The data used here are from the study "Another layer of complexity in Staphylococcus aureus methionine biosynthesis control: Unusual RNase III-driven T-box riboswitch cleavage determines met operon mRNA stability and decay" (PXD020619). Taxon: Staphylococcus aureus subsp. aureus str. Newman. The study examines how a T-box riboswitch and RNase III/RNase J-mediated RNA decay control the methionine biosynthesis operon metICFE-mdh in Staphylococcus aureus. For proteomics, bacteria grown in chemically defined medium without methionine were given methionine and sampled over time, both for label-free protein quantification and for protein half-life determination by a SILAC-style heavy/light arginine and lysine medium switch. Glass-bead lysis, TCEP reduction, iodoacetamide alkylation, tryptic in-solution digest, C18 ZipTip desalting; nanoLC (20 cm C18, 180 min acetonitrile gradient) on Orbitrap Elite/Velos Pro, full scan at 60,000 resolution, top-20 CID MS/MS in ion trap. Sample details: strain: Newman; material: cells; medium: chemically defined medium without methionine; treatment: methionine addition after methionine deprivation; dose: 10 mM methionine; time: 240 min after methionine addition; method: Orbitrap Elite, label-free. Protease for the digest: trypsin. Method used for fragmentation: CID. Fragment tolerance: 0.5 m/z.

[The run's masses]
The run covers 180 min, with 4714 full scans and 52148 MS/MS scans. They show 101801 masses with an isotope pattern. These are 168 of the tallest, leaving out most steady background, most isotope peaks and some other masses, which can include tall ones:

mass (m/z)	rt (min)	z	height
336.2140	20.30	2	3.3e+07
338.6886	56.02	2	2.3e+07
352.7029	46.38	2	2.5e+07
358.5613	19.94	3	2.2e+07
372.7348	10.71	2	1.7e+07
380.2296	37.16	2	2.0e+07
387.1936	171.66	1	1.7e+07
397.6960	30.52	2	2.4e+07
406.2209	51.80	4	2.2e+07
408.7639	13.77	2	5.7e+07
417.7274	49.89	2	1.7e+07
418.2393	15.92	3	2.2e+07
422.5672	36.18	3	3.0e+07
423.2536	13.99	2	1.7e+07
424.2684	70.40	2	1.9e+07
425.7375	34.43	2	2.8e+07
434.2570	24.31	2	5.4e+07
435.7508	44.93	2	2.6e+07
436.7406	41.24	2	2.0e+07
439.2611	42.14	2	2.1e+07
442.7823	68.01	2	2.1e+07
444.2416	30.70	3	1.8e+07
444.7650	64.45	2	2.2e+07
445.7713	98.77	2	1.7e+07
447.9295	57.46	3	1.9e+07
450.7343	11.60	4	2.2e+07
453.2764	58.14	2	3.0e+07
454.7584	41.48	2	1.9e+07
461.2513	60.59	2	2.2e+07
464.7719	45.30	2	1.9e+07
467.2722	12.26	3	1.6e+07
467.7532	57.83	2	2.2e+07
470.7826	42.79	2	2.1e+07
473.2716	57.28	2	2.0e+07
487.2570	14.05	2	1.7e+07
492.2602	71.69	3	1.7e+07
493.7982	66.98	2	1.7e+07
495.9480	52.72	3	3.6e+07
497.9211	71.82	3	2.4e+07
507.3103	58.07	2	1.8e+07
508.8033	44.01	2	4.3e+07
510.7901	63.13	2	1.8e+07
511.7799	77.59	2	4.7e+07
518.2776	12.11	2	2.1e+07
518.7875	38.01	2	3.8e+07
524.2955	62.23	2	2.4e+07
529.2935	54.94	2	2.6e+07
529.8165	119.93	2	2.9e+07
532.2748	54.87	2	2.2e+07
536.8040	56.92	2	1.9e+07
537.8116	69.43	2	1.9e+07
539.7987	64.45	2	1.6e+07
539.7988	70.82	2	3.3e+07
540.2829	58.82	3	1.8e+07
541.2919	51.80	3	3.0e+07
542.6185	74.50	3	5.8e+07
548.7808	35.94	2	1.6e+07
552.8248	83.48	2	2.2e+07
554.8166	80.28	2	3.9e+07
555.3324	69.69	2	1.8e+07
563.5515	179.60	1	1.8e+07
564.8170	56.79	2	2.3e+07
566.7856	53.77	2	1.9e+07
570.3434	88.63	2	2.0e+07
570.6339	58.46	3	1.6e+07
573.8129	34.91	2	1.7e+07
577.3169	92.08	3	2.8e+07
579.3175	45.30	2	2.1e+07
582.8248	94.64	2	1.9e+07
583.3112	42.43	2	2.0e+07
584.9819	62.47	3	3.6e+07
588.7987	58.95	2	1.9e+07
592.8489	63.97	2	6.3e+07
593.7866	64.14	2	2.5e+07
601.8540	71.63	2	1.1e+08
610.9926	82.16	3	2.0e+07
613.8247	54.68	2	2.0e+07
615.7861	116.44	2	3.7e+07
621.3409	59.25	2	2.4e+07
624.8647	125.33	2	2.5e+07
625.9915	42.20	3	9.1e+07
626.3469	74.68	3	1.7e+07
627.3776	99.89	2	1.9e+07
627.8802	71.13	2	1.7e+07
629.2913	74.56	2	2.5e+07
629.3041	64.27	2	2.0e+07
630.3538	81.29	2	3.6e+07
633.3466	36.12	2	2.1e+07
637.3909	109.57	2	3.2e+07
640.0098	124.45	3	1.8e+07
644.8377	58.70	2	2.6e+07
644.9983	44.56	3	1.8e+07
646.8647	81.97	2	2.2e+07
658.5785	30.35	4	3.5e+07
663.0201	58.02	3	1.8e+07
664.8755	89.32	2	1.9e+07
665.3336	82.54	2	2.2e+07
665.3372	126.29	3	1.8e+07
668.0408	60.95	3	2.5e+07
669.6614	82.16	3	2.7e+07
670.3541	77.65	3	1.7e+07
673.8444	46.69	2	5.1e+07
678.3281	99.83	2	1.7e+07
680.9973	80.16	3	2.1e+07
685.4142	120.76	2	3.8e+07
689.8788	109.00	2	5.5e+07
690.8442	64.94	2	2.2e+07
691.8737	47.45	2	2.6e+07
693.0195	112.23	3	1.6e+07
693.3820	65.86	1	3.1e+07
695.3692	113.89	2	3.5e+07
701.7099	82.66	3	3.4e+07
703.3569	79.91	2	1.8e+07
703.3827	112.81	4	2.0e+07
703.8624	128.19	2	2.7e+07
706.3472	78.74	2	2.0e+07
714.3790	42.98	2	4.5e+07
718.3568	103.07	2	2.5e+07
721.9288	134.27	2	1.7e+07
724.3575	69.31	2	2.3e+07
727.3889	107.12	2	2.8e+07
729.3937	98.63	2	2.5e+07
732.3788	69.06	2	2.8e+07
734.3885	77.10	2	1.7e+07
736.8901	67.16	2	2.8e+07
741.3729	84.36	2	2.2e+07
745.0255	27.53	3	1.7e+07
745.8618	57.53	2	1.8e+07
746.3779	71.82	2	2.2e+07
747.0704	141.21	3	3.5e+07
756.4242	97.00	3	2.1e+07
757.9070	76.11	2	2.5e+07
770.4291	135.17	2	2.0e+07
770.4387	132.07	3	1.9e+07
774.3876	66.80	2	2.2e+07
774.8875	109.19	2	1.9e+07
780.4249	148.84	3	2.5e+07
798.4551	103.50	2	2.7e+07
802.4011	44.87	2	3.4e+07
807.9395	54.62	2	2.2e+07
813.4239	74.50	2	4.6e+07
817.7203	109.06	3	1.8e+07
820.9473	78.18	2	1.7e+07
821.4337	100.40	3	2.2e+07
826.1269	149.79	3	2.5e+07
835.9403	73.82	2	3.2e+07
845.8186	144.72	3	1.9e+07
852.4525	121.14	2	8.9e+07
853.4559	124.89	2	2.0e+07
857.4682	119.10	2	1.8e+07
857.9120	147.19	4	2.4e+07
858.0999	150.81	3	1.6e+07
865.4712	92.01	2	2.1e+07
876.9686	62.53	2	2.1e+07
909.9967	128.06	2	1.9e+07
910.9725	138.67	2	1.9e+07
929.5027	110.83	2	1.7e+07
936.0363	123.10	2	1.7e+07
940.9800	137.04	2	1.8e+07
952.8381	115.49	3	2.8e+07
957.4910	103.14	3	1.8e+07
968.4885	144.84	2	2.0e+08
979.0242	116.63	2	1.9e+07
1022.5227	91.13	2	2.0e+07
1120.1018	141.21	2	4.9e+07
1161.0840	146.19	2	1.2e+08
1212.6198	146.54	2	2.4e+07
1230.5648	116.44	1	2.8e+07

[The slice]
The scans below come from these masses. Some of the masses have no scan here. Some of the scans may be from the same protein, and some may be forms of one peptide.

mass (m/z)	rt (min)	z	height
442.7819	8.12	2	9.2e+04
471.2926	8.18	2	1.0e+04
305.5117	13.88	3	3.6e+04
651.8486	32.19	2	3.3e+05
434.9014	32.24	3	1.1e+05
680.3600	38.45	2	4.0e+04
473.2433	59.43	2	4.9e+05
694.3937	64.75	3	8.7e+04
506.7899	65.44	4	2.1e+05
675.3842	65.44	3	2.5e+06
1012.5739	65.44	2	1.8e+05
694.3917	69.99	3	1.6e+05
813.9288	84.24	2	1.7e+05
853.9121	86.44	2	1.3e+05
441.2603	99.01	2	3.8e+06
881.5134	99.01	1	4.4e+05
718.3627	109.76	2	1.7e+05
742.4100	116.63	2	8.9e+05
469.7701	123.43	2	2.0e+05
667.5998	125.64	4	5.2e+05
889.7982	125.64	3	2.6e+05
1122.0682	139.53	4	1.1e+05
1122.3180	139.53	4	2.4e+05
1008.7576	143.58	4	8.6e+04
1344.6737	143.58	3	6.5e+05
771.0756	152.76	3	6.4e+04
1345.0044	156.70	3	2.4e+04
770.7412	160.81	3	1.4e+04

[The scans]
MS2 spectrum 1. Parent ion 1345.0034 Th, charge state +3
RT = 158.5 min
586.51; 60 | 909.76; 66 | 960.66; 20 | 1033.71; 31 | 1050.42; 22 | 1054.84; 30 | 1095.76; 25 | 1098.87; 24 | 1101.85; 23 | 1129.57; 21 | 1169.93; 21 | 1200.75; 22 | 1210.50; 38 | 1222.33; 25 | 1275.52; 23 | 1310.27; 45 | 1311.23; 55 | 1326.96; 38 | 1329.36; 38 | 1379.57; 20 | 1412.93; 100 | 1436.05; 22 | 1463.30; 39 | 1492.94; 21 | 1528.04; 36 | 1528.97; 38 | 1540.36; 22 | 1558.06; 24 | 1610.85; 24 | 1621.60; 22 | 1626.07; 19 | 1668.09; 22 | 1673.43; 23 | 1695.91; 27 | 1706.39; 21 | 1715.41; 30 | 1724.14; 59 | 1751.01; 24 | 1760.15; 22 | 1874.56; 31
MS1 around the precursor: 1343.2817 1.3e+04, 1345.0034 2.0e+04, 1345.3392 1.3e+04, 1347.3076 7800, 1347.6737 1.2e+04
Fragment matches: 1412.93 (y12), 909.76 (y8), 586.51 (y5), 1724.14 (b31^2+), 1311.23 (b24^2+), 1528.97 (y13 iso1), 1329.36 (y24^2+), 1528.04 (y13), 1715.41 (b31-18^2+), 1668.09 (b30^2+), 1200.75 (y10), 1492.94 (y27^2+ or a14)
Call: LSTNEQFQTLITSGHSEFN(+0.98)LSGLDPDQYPLLPQVSR (fair)
From: Beta sliding clamp (dnaN, P0A024), if the peptide is right

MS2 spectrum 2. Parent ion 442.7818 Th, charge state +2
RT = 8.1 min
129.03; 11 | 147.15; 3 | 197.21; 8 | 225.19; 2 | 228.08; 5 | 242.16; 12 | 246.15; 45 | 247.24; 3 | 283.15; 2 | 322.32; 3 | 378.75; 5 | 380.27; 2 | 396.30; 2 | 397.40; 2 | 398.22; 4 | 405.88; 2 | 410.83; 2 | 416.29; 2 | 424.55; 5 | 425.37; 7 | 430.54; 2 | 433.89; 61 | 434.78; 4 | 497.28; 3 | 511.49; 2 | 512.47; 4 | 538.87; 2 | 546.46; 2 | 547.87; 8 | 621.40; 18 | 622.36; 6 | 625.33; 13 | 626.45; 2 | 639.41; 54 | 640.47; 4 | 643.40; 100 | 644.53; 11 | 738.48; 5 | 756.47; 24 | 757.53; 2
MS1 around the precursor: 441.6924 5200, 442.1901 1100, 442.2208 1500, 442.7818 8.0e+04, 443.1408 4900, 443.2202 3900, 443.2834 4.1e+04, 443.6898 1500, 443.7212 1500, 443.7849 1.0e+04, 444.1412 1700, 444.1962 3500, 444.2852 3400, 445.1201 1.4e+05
Fragment matches: 643.40 (y6), 433.89 (parent-18^2+), 639.41 (b6), 246.15 (y2), 756.47 (y7), 621.40 (b6-18), 625.33 (y6-18), 242.16 (b2), 129.03 (y1-18), 644.53 (y6 iso1), 378.75 (y7^2+), 640.47 (b6 iso1), 147.15 (y1), 546.46 (y5), 225.19 (b2-17), 757.53 (y7 iso1), 396.30 (b4)
Call: KLPGKDVK (firm)
From: Beta sliding clamp (dnaN, P0A024)

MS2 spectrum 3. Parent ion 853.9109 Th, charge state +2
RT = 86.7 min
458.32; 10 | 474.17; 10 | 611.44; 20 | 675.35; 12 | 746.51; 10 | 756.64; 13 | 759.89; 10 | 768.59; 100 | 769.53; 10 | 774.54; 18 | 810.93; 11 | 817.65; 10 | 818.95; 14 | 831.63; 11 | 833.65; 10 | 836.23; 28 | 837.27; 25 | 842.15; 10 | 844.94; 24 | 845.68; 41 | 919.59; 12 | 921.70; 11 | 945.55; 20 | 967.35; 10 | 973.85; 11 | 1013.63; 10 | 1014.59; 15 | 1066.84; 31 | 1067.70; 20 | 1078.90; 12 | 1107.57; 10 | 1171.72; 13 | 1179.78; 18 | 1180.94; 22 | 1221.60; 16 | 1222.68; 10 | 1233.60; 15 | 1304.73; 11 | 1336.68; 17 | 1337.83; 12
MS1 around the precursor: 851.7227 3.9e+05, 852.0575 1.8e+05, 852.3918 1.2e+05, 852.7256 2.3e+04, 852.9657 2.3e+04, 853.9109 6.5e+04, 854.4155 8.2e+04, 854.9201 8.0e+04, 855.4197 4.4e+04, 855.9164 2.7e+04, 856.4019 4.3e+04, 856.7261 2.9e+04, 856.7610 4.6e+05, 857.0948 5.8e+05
Fragment matches: 844.94 (parent-18^2+), 611.44 (y5), 774.54 (y6), 1336.68 (y11), 1221.60 (y10), 1233.60 (b10), 1337.83 (y11 iso1), 1304.73 (b11), 1222.68 (y10 iso1), 458.32 (a4), 1107.57 (y9)
Call: (+57.02)-LSIDNGEFYHAIDR (fair)
From: Beta sliding clamp (dnaN, P0A024), if the peptide is right

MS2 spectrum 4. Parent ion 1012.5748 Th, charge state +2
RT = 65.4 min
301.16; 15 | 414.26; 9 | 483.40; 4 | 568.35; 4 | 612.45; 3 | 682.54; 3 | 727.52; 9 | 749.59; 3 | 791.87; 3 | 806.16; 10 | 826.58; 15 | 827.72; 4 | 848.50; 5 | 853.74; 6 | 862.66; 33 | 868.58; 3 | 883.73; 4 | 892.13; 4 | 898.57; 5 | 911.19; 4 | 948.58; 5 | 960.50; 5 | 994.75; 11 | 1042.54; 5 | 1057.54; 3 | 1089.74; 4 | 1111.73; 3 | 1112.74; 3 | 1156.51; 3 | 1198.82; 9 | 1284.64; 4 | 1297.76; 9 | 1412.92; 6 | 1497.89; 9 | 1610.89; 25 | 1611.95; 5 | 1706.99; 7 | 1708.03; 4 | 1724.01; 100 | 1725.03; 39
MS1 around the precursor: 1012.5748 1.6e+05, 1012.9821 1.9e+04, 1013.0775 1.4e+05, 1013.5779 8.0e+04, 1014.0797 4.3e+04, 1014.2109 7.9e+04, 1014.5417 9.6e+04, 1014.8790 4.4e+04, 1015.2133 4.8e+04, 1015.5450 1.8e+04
Fragment matches: 1724.01 (b15), 1725.03 (b15 iso1), 862.66 (b15^2+), 1610.89 (b14), 301.16 (y3), 826.58 (b7), 806.16 (b14^2+), 1297.76 (y12), 727.52 (b6), 1198.82 (y11), 1497.89 (b13), 414.26 (y4), 1706.99 (b15-17), 1412.92 (y13), 1611.95 (b14 iso1), 1042.54 (b9), 948.58 (y17^2+), 911.19 (b16^2+), 827.72 (b7 iso1), 483.40 (b4), 1284.64 (b11), 1708.03 (b15-17 iso1), 892.13 (y16^2+), 749.59 (b13^2+), 868.58 (y8), 1156.51 (b10), 1111.73 (y10), 612.45 (b5)
Call: KLQLEDVSENKNVIIPGK (firm)
From: Beta sliding clamp (dnaN, P0A024)

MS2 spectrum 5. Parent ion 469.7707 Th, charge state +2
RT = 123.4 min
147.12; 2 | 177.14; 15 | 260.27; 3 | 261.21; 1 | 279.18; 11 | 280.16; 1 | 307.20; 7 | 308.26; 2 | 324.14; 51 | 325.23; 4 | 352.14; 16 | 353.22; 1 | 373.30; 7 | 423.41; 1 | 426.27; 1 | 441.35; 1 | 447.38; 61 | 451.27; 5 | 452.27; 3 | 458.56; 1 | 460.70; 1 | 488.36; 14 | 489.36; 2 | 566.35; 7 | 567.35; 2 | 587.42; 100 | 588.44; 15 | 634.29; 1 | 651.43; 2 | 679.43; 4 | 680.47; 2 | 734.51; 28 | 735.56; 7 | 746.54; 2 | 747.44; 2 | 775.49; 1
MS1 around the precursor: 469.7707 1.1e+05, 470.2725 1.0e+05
Fragment matches: 587.42 (y5), 324.14 (a2), 734.51 (y6), 352.14 (b2), 177.14 (a1), 588.44 (y5 iso1), 488.36 (y4), 373.30 (y3), 566.35 (b4), 735.56 (y6 iso1), 451.27 (b3), 679.43 (b5), 260.27 (y2), 489.36 (y4 iso1), 651.43 (a5), 680.47 (b5 iso1), 567.35 (b4 iso1), 147.12 (y1), 353.22 (b2 iso1)
Call: (+57.02)-FFVDIIK (good)
From: Beta sliding clamp (dnaN, P0A024)

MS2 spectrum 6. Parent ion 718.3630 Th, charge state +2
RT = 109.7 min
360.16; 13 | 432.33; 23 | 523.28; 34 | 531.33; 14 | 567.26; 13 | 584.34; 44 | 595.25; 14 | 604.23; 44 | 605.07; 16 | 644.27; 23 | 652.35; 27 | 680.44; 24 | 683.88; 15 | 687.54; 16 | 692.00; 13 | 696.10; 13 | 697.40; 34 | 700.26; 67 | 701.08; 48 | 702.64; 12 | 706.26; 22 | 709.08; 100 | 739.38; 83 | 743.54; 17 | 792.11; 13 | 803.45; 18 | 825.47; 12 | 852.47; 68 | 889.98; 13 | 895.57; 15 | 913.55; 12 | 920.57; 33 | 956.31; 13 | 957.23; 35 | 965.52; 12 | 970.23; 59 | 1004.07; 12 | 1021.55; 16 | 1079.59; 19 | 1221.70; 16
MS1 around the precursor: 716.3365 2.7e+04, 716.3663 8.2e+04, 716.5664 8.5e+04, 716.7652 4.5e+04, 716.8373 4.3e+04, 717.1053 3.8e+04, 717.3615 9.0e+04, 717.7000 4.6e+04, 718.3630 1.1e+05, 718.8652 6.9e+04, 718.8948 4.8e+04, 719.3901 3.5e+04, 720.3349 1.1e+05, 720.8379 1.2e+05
Fragment matches: 709.08 (parent-18^2+), 739.38 (y6), 852.47 (y7), 584.34 (b5), 604.23 (y10^2+), 523.28 (y4), 697.40 (b6), 652.35 (y5), 680.44 (b6-17), 1079.59 (y9), 895.57 (b8-18), 531.33 (y9-18^2+), 567.26 (b5-17), 360.16 (y3), 913.55 (b8), 965.52 (y8)
Call: DIQNLLSEYANR (firm)
From: Sensor protein kinase WalK (walK, A6QD58)

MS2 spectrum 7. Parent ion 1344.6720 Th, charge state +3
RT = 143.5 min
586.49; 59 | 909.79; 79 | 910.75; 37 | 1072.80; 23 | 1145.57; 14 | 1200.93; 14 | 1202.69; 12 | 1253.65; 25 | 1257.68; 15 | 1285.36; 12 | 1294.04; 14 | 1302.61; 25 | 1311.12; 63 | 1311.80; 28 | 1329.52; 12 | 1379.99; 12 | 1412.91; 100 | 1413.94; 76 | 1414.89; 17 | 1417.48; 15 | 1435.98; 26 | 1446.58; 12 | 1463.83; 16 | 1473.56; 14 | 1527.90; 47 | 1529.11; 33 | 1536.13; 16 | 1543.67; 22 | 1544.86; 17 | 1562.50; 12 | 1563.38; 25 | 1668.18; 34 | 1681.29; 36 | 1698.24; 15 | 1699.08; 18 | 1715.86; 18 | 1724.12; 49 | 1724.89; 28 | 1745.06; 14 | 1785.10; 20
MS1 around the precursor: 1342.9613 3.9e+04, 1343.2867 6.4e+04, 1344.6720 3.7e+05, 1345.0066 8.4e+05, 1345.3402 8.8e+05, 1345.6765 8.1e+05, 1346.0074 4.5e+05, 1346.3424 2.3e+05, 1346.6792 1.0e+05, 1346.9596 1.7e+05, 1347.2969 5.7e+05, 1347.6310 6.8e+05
Fragment matches: 1412.91 (y12), 909.79 (y8), 1413.94 (y12 iso1), 1311.12 (b24^2+), 586.49 (y5), 1724.12 (b31^2+), 1527.90 (y13), 910.75 (y8 iso1), 1435.98 (y26^2+), 1072.80 (y9), 1785.10 (y16), 1463.83 (b13), 1200.93 (y10), 1562.50 (b28^2+), 1285.36 (y23^2+)
Call: LSTNEQFQTLITSGHSEFNLSGLDPDQYPLLPQVSR (good)
From: Beta sliding clamp (dnaN, P0A024)

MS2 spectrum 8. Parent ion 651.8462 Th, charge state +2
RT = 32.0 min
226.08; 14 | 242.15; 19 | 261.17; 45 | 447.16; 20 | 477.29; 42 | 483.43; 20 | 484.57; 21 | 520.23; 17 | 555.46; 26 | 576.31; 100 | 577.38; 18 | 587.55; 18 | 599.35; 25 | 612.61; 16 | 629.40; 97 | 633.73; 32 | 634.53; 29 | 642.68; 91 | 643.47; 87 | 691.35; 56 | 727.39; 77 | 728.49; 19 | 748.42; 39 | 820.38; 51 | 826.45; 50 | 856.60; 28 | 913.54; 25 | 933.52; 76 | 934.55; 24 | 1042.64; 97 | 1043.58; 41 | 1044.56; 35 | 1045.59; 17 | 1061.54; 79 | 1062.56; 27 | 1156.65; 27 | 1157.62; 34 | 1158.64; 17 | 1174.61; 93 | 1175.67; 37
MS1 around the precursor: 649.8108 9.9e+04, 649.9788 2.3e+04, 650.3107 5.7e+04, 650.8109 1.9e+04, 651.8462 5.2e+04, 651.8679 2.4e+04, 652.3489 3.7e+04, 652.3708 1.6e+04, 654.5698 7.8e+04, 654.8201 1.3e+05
Relative to scan 4, this peptide measures about 721.46 Da lighter. Shared peaks include scan 4's b4, b6, b7, b9 and b10. Moved by the same mass: scan 4's y11 to 477.29 (y4 here), y12 to 576.31 (y5 here), y13 to 691.35 (y6 here).
Fragment matches: 576.31 (y5), 1042.64 (b9), 1174.61 (y10), 642.68 (parent-18^2+), 1061.54 (y9), 727.39 (b6), 933.52 (y8), 691.35 (y6), 820.38 (y7), 826.45 (b7), 261.17 (y2), 477.29 (y4), 1043.58 (b9 iso1), 1175.67 (y10 iso1), 1156.65 (b10), 1062.56 (y9 iso1), 913.54 (b8), 934.55 (y8 iso1), 483.43 (b4), 242.15 (b2), 728.49 (b6 iso1), 577.38 (y5 iso1)
Call: KLQLEDVSENK (firm)
From: Beta sliding clamp (dnaN, P0A024)

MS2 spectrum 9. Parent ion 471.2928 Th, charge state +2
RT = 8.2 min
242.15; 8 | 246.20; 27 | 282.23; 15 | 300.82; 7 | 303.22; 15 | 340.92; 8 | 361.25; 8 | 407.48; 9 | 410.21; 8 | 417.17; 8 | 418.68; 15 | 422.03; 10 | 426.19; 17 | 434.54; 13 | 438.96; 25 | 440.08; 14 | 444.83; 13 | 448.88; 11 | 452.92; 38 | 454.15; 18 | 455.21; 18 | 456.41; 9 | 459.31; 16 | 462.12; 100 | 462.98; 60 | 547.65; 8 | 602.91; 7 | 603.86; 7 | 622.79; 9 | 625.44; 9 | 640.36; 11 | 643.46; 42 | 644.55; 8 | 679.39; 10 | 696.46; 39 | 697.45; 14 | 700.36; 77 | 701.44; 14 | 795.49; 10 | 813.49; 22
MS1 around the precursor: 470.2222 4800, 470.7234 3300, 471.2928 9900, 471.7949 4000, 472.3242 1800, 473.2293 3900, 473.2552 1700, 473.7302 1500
Fragment matches: no assignments
Call: no confident match

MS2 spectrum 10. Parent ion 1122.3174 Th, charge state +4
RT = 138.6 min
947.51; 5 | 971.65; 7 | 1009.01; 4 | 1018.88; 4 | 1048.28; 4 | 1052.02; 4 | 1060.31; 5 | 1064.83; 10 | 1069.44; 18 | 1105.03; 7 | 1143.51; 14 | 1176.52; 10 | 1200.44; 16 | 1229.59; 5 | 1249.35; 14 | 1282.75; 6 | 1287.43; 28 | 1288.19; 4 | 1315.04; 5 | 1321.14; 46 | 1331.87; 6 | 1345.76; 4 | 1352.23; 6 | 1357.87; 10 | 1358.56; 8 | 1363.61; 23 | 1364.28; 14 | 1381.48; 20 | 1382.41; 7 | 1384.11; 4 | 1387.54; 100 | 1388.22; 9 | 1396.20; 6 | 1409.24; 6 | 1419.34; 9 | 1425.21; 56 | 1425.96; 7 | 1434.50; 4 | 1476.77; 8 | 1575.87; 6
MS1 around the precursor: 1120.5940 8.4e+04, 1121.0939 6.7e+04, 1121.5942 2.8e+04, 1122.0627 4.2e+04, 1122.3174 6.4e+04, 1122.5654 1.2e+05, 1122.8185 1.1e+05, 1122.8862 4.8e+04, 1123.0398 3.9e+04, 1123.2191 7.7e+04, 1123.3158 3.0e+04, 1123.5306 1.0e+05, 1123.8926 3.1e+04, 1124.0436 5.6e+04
Fragment matches: 1425.21 (y38^3+), 1321.14 (y35^3+), 1363.61 (y36^3+), 1143.51 (b22^2+ or y30^3+), 1249.35 (y33^3+), 1176.52 (y31^3+), 947.51 (y8)
Call: NVIAQTNFAVSTSETRPVLTGVNWLIQENELIC(+57.02)TATDSHR via the M+1 peak (tentative) or NVIAQTNFAVSTSETRPVLTGVNWLIQEN(+0.98)ELIC(+57.02)TATDSHR (speculative) or NVIAQTNFAVSTSETRPVLTGVNWLIQ(+0.98)ENELIC(+57.02)TATDSHR (speculative) or NVIAQTNFAVSTSETRPVLTGVN(+0.98)WLIQENELIC(+57.02)TATDSHR (speculative)
From: Beta sliding clamp (dnaN, P0A024)

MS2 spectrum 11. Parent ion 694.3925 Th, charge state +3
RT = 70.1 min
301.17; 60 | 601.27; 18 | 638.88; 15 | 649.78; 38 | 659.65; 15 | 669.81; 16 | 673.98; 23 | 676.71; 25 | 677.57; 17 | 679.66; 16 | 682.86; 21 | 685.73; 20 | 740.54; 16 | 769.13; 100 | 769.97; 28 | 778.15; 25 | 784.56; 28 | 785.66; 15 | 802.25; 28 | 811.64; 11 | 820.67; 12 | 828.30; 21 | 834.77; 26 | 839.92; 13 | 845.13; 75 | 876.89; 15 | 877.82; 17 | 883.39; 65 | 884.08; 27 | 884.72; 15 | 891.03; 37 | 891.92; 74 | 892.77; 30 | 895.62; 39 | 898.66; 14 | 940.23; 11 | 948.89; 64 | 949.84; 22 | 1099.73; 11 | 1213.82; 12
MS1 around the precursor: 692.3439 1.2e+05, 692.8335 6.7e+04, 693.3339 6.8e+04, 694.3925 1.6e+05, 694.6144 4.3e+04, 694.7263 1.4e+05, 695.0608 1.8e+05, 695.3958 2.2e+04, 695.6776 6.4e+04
Compared with scan 4, the neutral mass is about 57.02 Da heavier. The peaks in common include that scan's y3, y16^2+ and y17^2+. Shifted by that mass, divided by the ion's charge: scan 4's b6 to 784.56, b7 to 883.39, b9 to 1099.73, b13^2+ to 778.15, b14^2+ to 834.77.
Fragment matches: 769.13 (b13-18^2+), 891.92 (y16^2+), 883.39 (b7), 948.89 (y17^2+), 301.17 (y3), 649.78 (y12^2+), 891.03 (b15^2+), 784.56 (b6), 834.77 (b14^2+), 778.15 (b13^2+), 828.30 (y15^2+), 740.54 (y7), 785.66 (b6 iso1), 1099.73 (b9)
Call: (+57.02)-KLQLEDVSENKNVIIPGK (tentative) or K(+57.02)LQLEDVSENKNVIIPGK (speculative)
The site of the modification is ambiguous.
From: Beta sliding clamp (dnaN, P0A024)

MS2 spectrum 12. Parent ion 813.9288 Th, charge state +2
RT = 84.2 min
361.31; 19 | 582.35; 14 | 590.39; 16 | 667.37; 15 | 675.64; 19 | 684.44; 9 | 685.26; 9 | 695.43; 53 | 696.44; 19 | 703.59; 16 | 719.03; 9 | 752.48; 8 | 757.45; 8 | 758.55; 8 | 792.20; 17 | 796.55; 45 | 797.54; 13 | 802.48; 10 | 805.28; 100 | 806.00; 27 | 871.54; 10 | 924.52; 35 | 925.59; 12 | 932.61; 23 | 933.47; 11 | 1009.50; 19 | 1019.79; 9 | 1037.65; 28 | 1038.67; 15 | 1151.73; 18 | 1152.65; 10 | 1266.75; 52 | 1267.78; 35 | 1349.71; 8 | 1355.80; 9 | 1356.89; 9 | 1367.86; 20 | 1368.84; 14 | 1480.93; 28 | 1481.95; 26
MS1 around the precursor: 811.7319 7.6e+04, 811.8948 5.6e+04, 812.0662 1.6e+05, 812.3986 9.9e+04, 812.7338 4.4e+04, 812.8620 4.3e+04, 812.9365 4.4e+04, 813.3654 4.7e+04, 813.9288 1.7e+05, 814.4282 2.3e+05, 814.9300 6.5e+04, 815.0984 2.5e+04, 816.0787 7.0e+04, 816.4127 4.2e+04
Fragment matches: 805.28 (parent-18^2+), 695.43 (b5), 1266.75 (b10), 796.55 (b6), 924.52 (b7), 1267.78 (b10 iso1), 1037.65 (b8), 1480.93 (b12), 1481.95 (b12 iso1), 932.61 (y8), 1367.86 (b11), 696.44 (b5 iso1), 361.31 (y3), 1151.73 (b9), 703.59 (y6), 590.39 (y5), 667.37 (a5), 1038.67 (b8 iso1), 1368.84 (b11 iso1), 582.35 (b4), 797.54 (b6 iso1), 925.59 (b7 iso1), 933.47 (y8 iso1), 1152.65 (b9 iso1), 1356.89 (y11 iso1), 1355.80 (y11), 684.44 (b11^2+), 1349.71 (b11-18)
Call: RDYFITQLNDTLK (firm)
From: Beta sliding clamp (dnaN, P0A024)

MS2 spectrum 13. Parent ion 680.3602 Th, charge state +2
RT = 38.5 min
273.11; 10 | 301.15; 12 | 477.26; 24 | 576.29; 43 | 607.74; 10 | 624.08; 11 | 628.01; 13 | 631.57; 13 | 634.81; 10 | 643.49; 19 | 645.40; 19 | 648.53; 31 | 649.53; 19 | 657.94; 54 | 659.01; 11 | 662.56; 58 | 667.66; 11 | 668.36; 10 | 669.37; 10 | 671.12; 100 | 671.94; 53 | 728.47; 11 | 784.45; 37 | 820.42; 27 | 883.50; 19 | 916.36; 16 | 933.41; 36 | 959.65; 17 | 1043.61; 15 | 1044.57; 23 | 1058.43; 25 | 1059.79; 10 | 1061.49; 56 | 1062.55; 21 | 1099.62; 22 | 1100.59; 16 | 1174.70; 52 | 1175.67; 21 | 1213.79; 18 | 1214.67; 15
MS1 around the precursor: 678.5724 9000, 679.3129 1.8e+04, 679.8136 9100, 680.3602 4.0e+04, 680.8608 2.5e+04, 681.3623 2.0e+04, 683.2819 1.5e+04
Against scan 8, the neutral mass is about 57.03 Da heavier. Recurring here: that scan's y4, y5, y7, y8, y9 and y10. Moved by the same mass: that scan's b6 to 784.45, b7 to 883.50, b9 to 1099.62.
Fragment matches: 671.12 (parent-18^2+), 1061.49 (y9), 1174.70 (y10), 576.29 (y5), 784.45 (b6), 933.41 (y8), 820.42 (y7), 477.26 (y4), 1044.57 (y9-17), 1099.62 (b9), 1175.67 (y10 iso1), 1062.55 (y9 iso1), 883.50 (b7), 1100.59 (b9 iso1), 916.36 (y8-17), 1043.61 (y9-18)
Call: (+57.02)-KLQLEDVSENK (tentative) or K(+57.02)LQLEDVSENK (speculative)
The site of the modification is ambiguous.
From: Beta sliding clamp (dnaN, P0A024)

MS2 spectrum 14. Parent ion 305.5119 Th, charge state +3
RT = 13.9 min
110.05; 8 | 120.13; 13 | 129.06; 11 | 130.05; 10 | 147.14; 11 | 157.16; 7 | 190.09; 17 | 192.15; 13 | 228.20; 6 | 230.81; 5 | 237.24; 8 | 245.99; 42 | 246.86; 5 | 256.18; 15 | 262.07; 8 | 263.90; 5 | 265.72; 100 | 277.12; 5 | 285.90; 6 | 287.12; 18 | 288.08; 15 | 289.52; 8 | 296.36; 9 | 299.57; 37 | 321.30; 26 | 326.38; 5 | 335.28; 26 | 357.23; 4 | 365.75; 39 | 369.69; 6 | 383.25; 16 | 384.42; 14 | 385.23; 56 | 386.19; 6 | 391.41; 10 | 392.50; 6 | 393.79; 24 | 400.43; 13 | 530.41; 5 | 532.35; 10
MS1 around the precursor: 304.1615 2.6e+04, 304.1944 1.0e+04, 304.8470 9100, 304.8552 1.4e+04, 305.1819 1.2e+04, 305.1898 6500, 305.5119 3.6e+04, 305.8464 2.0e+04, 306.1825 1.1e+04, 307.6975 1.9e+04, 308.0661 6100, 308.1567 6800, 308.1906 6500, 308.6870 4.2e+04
Fragment matches: 265.72 (y4^2+), 385.23 (b3), 299.57 (parent-18^3+), 335.28 (b5^2+), 321.30 (y5-18^2+), 383.25 (y3), 256.18 (b2), 192.15 (y3^2+), 120.13 (immonium F), 147.14 (y1), 532.35 (b4), 110.05 (immonium H), 386.19 (b3 iso1), 530.41 (y4), 357.23 (a3)
Call: RVEFHVK (firm)
From: Sensor protein kinase WalK (walK, A6QD58)

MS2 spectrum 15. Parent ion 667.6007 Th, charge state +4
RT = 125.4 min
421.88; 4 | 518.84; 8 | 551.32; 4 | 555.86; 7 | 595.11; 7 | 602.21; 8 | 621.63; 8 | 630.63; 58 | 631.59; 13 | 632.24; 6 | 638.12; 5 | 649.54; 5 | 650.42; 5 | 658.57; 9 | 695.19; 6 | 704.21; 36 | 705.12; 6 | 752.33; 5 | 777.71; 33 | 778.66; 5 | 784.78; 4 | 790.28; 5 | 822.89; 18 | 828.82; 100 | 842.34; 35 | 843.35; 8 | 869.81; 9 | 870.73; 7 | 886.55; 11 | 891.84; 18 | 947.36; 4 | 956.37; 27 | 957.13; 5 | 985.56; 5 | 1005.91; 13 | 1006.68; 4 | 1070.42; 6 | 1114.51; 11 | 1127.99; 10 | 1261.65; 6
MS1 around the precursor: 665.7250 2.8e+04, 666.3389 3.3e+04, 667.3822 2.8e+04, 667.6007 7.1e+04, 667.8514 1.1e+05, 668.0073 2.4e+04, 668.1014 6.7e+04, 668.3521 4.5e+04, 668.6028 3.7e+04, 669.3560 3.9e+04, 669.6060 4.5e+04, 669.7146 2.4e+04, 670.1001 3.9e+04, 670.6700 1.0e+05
Fragment matches: 828.82 (y21^3+), 630.63 (y11^2+), 704.21 (y12^2+), 842.34 (y14^2+), 777.71 (y13^2+), 956.37 (y16^2+), 891.84 (y15^2+), 822.89 (y21-18^3+ or y21-17^3+), 1005.91 (y17^2+), 1114.51 (b10), 886.55 (b8), 1127.99 (y19^2+), 658.57 (b6), 621.63 (y11-18^2+), 602.21 (y10^2+), 518.84 (y13^3+), 1070.42 (y18^2+), 1261.65 (b11), 790.28 (y20^3+), 752.33 (y19^3+), 985.56 (b9), 421.88 (y7^2+), 551.32 (y9^2+)
Call: AIDNDEVEVEFFGTMKPFILKPK (firm)
From: Beta sliding clamp (dnaN, P0A024)

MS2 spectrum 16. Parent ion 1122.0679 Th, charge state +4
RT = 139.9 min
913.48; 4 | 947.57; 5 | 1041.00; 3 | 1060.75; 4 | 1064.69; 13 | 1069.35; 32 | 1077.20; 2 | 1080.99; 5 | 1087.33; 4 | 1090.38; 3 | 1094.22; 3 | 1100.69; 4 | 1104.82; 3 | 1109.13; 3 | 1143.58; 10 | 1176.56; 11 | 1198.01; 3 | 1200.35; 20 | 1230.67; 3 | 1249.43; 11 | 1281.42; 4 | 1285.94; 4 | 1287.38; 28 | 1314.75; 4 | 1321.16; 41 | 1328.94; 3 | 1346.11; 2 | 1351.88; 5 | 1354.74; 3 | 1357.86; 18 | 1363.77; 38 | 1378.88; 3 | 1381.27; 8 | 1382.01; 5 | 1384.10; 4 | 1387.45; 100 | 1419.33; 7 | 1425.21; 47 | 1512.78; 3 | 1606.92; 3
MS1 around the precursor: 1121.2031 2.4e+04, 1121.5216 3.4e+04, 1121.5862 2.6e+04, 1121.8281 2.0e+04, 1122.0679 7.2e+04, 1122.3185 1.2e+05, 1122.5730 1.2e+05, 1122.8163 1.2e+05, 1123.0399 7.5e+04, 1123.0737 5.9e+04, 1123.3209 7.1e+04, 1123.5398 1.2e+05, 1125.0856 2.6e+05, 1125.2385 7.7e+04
Fragment matches: 1387.45 (y37^3+), 1425.21 (y38^3+), 1363.77 (y36^3+), 1287.38 (y34^3+), 1200.35 (y32^3+ or b23^2+), 1176.56 (y31^3+), 1249.43 (y33^3+), 1143.58 (b22^2+ or y30^3+), 947.57 (y8), 1285.94 (y22^2+), 1100.69 (y18^2+), 1094.22 (b21^2+)
Call: NVIAQTNFAVSTSETRPVLTGVNWLIQENELIC(+57.02)TATDSHR (good)
From: Beta sliding clamp (dnaN, P0A024)

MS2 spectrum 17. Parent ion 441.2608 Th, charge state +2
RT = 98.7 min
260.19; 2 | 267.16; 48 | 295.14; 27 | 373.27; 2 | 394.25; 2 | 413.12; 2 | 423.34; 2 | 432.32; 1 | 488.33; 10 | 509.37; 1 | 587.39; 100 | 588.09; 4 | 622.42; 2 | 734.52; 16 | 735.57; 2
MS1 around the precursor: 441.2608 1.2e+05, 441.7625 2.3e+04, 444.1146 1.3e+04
Compared with scan 5, the neutral mass is about 57.02 Da lighter. The peaks in common include that scan's y2, y3, y4, y5 and y6. Moved by the same mass: scan 5's b2 to 295.14, b3 to 394.25.
Fragment matches: 587.39 (y5), 267.16 (a2), 295.14 (b2), 734.52 (y6), 488.33 (y4), 394.25 (b3), 373.27 (y3), 260.19 (y2)
Call: FFVDIIK (firm)
From: Beta sliding clamp (dnaN, P0A024)

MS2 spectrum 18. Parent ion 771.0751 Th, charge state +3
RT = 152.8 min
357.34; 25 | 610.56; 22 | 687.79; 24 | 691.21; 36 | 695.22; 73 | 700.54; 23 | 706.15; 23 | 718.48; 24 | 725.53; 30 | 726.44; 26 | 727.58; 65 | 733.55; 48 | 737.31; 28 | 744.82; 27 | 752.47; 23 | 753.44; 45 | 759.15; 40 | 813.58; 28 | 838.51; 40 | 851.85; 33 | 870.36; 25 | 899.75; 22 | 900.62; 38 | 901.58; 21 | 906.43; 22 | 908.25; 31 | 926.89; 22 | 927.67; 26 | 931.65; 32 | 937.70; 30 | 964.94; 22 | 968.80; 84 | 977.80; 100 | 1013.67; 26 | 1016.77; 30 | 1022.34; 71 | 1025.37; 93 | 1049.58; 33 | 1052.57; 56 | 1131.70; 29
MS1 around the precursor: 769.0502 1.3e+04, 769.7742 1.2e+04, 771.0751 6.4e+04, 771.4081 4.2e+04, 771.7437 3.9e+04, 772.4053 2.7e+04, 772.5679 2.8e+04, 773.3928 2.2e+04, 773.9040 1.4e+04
Fragment matches: 977.80 (b18^2+), 1022.34 (y19^2+), 900.62 (y8), 851.85 (y16^2+), 813.58 (y7), 744.82 (y14^2+), 1013.67 (y9), 870.36 (b16^2+), 357.34 (y3), 706.15 (b13^2+), 700.54 (y6), 926.89 (b17^2+), 901.58 (y8 iso1)
Call: EHEVILTGSDSEISIEITIPK via the M+1 peak (firm)
From: Beta sliding clamp (dnaN, P0A024)

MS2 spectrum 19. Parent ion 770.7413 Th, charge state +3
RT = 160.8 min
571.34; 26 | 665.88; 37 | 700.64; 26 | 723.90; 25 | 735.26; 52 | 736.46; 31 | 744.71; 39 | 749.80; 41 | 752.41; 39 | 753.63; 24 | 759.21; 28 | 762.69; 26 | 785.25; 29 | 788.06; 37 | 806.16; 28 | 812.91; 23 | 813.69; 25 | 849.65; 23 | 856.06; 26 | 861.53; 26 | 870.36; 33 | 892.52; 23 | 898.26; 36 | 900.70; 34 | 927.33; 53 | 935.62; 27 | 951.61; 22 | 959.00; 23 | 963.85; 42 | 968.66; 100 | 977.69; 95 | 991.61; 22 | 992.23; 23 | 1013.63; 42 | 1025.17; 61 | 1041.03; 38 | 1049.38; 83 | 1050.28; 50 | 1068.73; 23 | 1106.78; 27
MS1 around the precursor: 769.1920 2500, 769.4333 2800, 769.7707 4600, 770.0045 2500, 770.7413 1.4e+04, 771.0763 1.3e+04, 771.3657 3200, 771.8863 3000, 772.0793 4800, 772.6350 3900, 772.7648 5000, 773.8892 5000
Fragment matches: 977.69 (b18^2+), 927.33 (b17^2+), 1013.63 (y9), 749.80 (b14^2+), 744.71 (y14^2+), 900.70 (y8), 870.36 (b16^2+), 806.16 (b15^2+), 861.53 (b8-18 or b16-18^2+), 571.34 (y5), 700.64 (y6), 813.69 (y7)
Call: EHEVILTGSDSEISIEITIPK (good)
From: Beta sliding clamp (dnaN, P0A024)

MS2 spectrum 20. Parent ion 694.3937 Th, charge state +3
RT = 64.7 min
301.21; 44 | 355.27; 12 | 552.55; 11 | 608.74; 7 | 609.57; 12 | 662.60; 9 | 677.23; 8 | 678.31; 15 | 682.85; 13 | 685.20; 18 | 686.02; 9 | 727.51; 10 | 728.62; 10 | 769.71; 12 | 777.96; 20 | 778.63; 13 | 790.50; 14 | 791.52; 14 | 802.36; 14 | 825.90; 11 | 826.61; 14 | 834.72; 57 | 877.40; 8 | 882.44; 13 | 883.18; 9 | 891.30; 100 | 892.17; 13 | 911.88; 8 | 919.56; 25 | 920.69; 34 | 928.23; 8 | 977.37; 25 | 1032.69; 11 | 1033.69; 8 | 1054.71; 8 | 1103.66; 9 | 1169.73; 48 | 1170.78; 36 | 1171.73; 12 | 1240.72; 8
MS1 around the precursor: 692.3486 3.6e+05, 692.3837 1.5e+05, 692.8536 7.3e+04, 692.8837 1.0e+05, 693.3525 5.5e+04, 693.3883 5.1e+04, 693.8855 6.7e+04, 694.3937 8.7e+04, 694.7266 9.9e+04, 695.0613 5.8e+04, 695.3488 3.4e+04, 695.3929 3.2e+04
Fragment matches: 891.30 (b15^2+), 834.72 (b14^2+), 301.21 (y3), 920.69 (y16^2+), 977.37 (y17^2+), 777.96 (b13^2+), 678.31 (y12^2+), 826.61 (b7), 728.62 (b12^2+), 727.51 (b6), 662.60 (b11-18^2+)
Call: KLQLEDVSENK(+57.02)NVIIPGK (speculative) or KLQLEDVSE(+57.02)NKNVIIPGK (speculative)
The site of the modification is ambiguous.
From: Beta sliding clamp (dnaN, P0A024), if the peptide is right

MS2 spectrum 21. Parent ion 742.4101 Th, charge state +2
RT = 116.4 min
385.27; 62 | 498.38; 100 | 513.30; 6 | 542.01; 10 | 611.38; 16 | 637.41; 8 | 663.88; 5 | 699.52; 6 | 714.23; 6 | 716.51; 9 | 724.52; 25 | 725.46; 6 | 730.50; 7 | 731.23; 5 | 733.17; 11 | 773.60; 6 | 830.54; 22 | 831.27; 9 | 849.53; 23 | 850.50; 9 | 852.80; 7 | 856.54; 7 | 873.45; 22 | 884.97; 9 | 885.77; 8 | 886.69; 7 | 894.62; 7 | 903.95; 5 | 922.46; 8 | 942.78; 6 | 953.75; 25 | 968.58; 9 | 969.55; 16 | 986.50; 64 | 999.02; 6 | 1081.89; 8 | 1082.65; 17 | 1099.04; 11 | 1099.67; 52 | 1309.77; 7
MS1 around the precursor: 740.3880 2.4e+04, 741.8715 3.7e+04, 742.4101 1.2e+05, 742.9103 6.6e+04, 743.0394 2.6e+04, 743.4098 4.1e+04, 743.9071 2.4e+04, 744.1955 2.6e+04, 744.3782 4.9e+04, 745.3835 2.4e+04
Fragment matches: 498.38 (y4), 986.50 (b9), 385.27 (y3), 1099.67 (b10), 724.52 (y6), 953.75 (y8), 873.45 (b8), 1082.65 (b10-17), 611.38 (y5), 969.55 (b9-17), 968.58 (b9-18), 856.54 (b8-17), 1309.77 (b12), 725.46 (y6 iso1), 513.30 (b5-18)
Call: (+57.02)-GDDSVTQLILPIR (speculative) or GD(+57.02)DSVTQLILPIR (speculative) or GDD(+57.02)SVTQLILPIR (speculative)
The site of the modification is ambiguous.
From: Beta sliding clamp (dnaN, P0A024), if the peptide is right

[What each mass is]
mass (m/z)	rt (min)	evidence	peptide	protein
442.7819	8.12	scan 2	KLPGKDVK	dnaN
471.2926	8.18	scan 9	unknown	-
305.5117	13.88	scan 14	RVEFHVK	walK
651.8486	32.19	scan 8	KLQLEDVSENK	dnaN
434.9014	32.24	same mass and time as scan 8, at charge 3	KLQLEDVSENK	dnaN
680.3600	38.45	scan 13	(+57.02)-KLQLEDVSENK (site uncertain)	dnaN
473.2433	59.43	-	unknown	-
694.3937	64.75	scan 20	KLQLEDVSENK(+57.02)NVIIPGK (only a guess)	dnaN, if the peptide is right
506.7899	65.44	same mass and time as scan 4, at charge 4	KLQLEDVSENKNVIIPGK	dnaN
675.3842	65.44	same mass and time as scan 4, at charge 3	KLQLEDVSENKNVIIPGK	dnaN
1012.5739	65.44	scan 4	KLQLEDVSENKNVIIPGK	dnaN
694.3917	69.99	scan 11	(+57.02)-KLQLEDVSENKNVIIPGK (site uncertain)	dnaN
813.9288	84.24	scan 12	RDYFITQLNDTLK	dnaN
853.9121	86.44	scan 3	(+57.02)-LSIDNGEFYHAIDR (uncertain)	dnaN, if the peptide is right
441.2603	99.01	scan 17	FFVDIIK	dnaN
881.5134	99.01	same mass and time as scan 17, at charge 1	FFVDIIK	dnaN
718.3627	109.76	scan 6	DIQNLLSEYANR	walK
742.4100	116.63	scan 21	(+57.02)-GDDSVTQLILPIR (only a guess)	dnaN, if the peptide is right
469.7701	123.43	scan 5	(+57.02)-FFVDIIK	dnaN
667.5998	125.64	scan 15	AIDNDEVEVEFFGTMKPFILKPK	dnaN
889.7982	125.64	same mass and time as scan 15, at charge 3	AIDNDEVEVEFFGTMKPFILKPK	dnaN
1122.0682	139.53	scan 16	NVIAQTNFAVSTSETRPVLTGVNWLIQENELIC(+57.02)TATDSHR	dnaN
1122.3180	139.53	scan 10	NVIAQTNFAVSTSETRPVLTGVNWLIQENELIC(+57.02)TATDSHR via the M+1 peak (modification uncertain)	dnaN
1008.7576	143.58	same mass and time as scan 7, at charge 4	LSTNEQFQTLITSGHSEFNLSGLDPDQYPLLPQVSR	dnaN
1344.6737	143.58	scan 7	LSTNEQFQTLITSGHSEFNLSGLDPDQYPLLPQVSR	dnaN
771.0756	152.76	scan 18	EHEVILTGSDSEISIEITIPK via the M+1 peak	dnaN
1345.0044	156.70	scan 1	LSTNEQFQTLITSGHSEFN(+0.98)LSGLDPDQYPLLPQVSR (uncertain)	dnaN, if the peptide is right
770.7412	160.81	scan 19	EHEVILTGSDSEISIEITIPK	dnaN

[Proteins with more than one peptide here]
- Scans 2, 4, 5, 7, 8, 10, 11, 12, 13, 15, 16, 17, 18 and 19: 9 peptides of Beta sliding clamp (dnaN, P0A024). These scans cover residues 8-20, 40-60, 82-132, 145-184, 189-206 and 340-362 of its 377 residues. Scans 1, 3, 20 and 21 may belong here too.
- Scans 6 and 14: 2 peptides of Sensor protein kinase WalK (walK, A6QD58). These scans cover residues 75-86 and 511-517 of its 608 residues.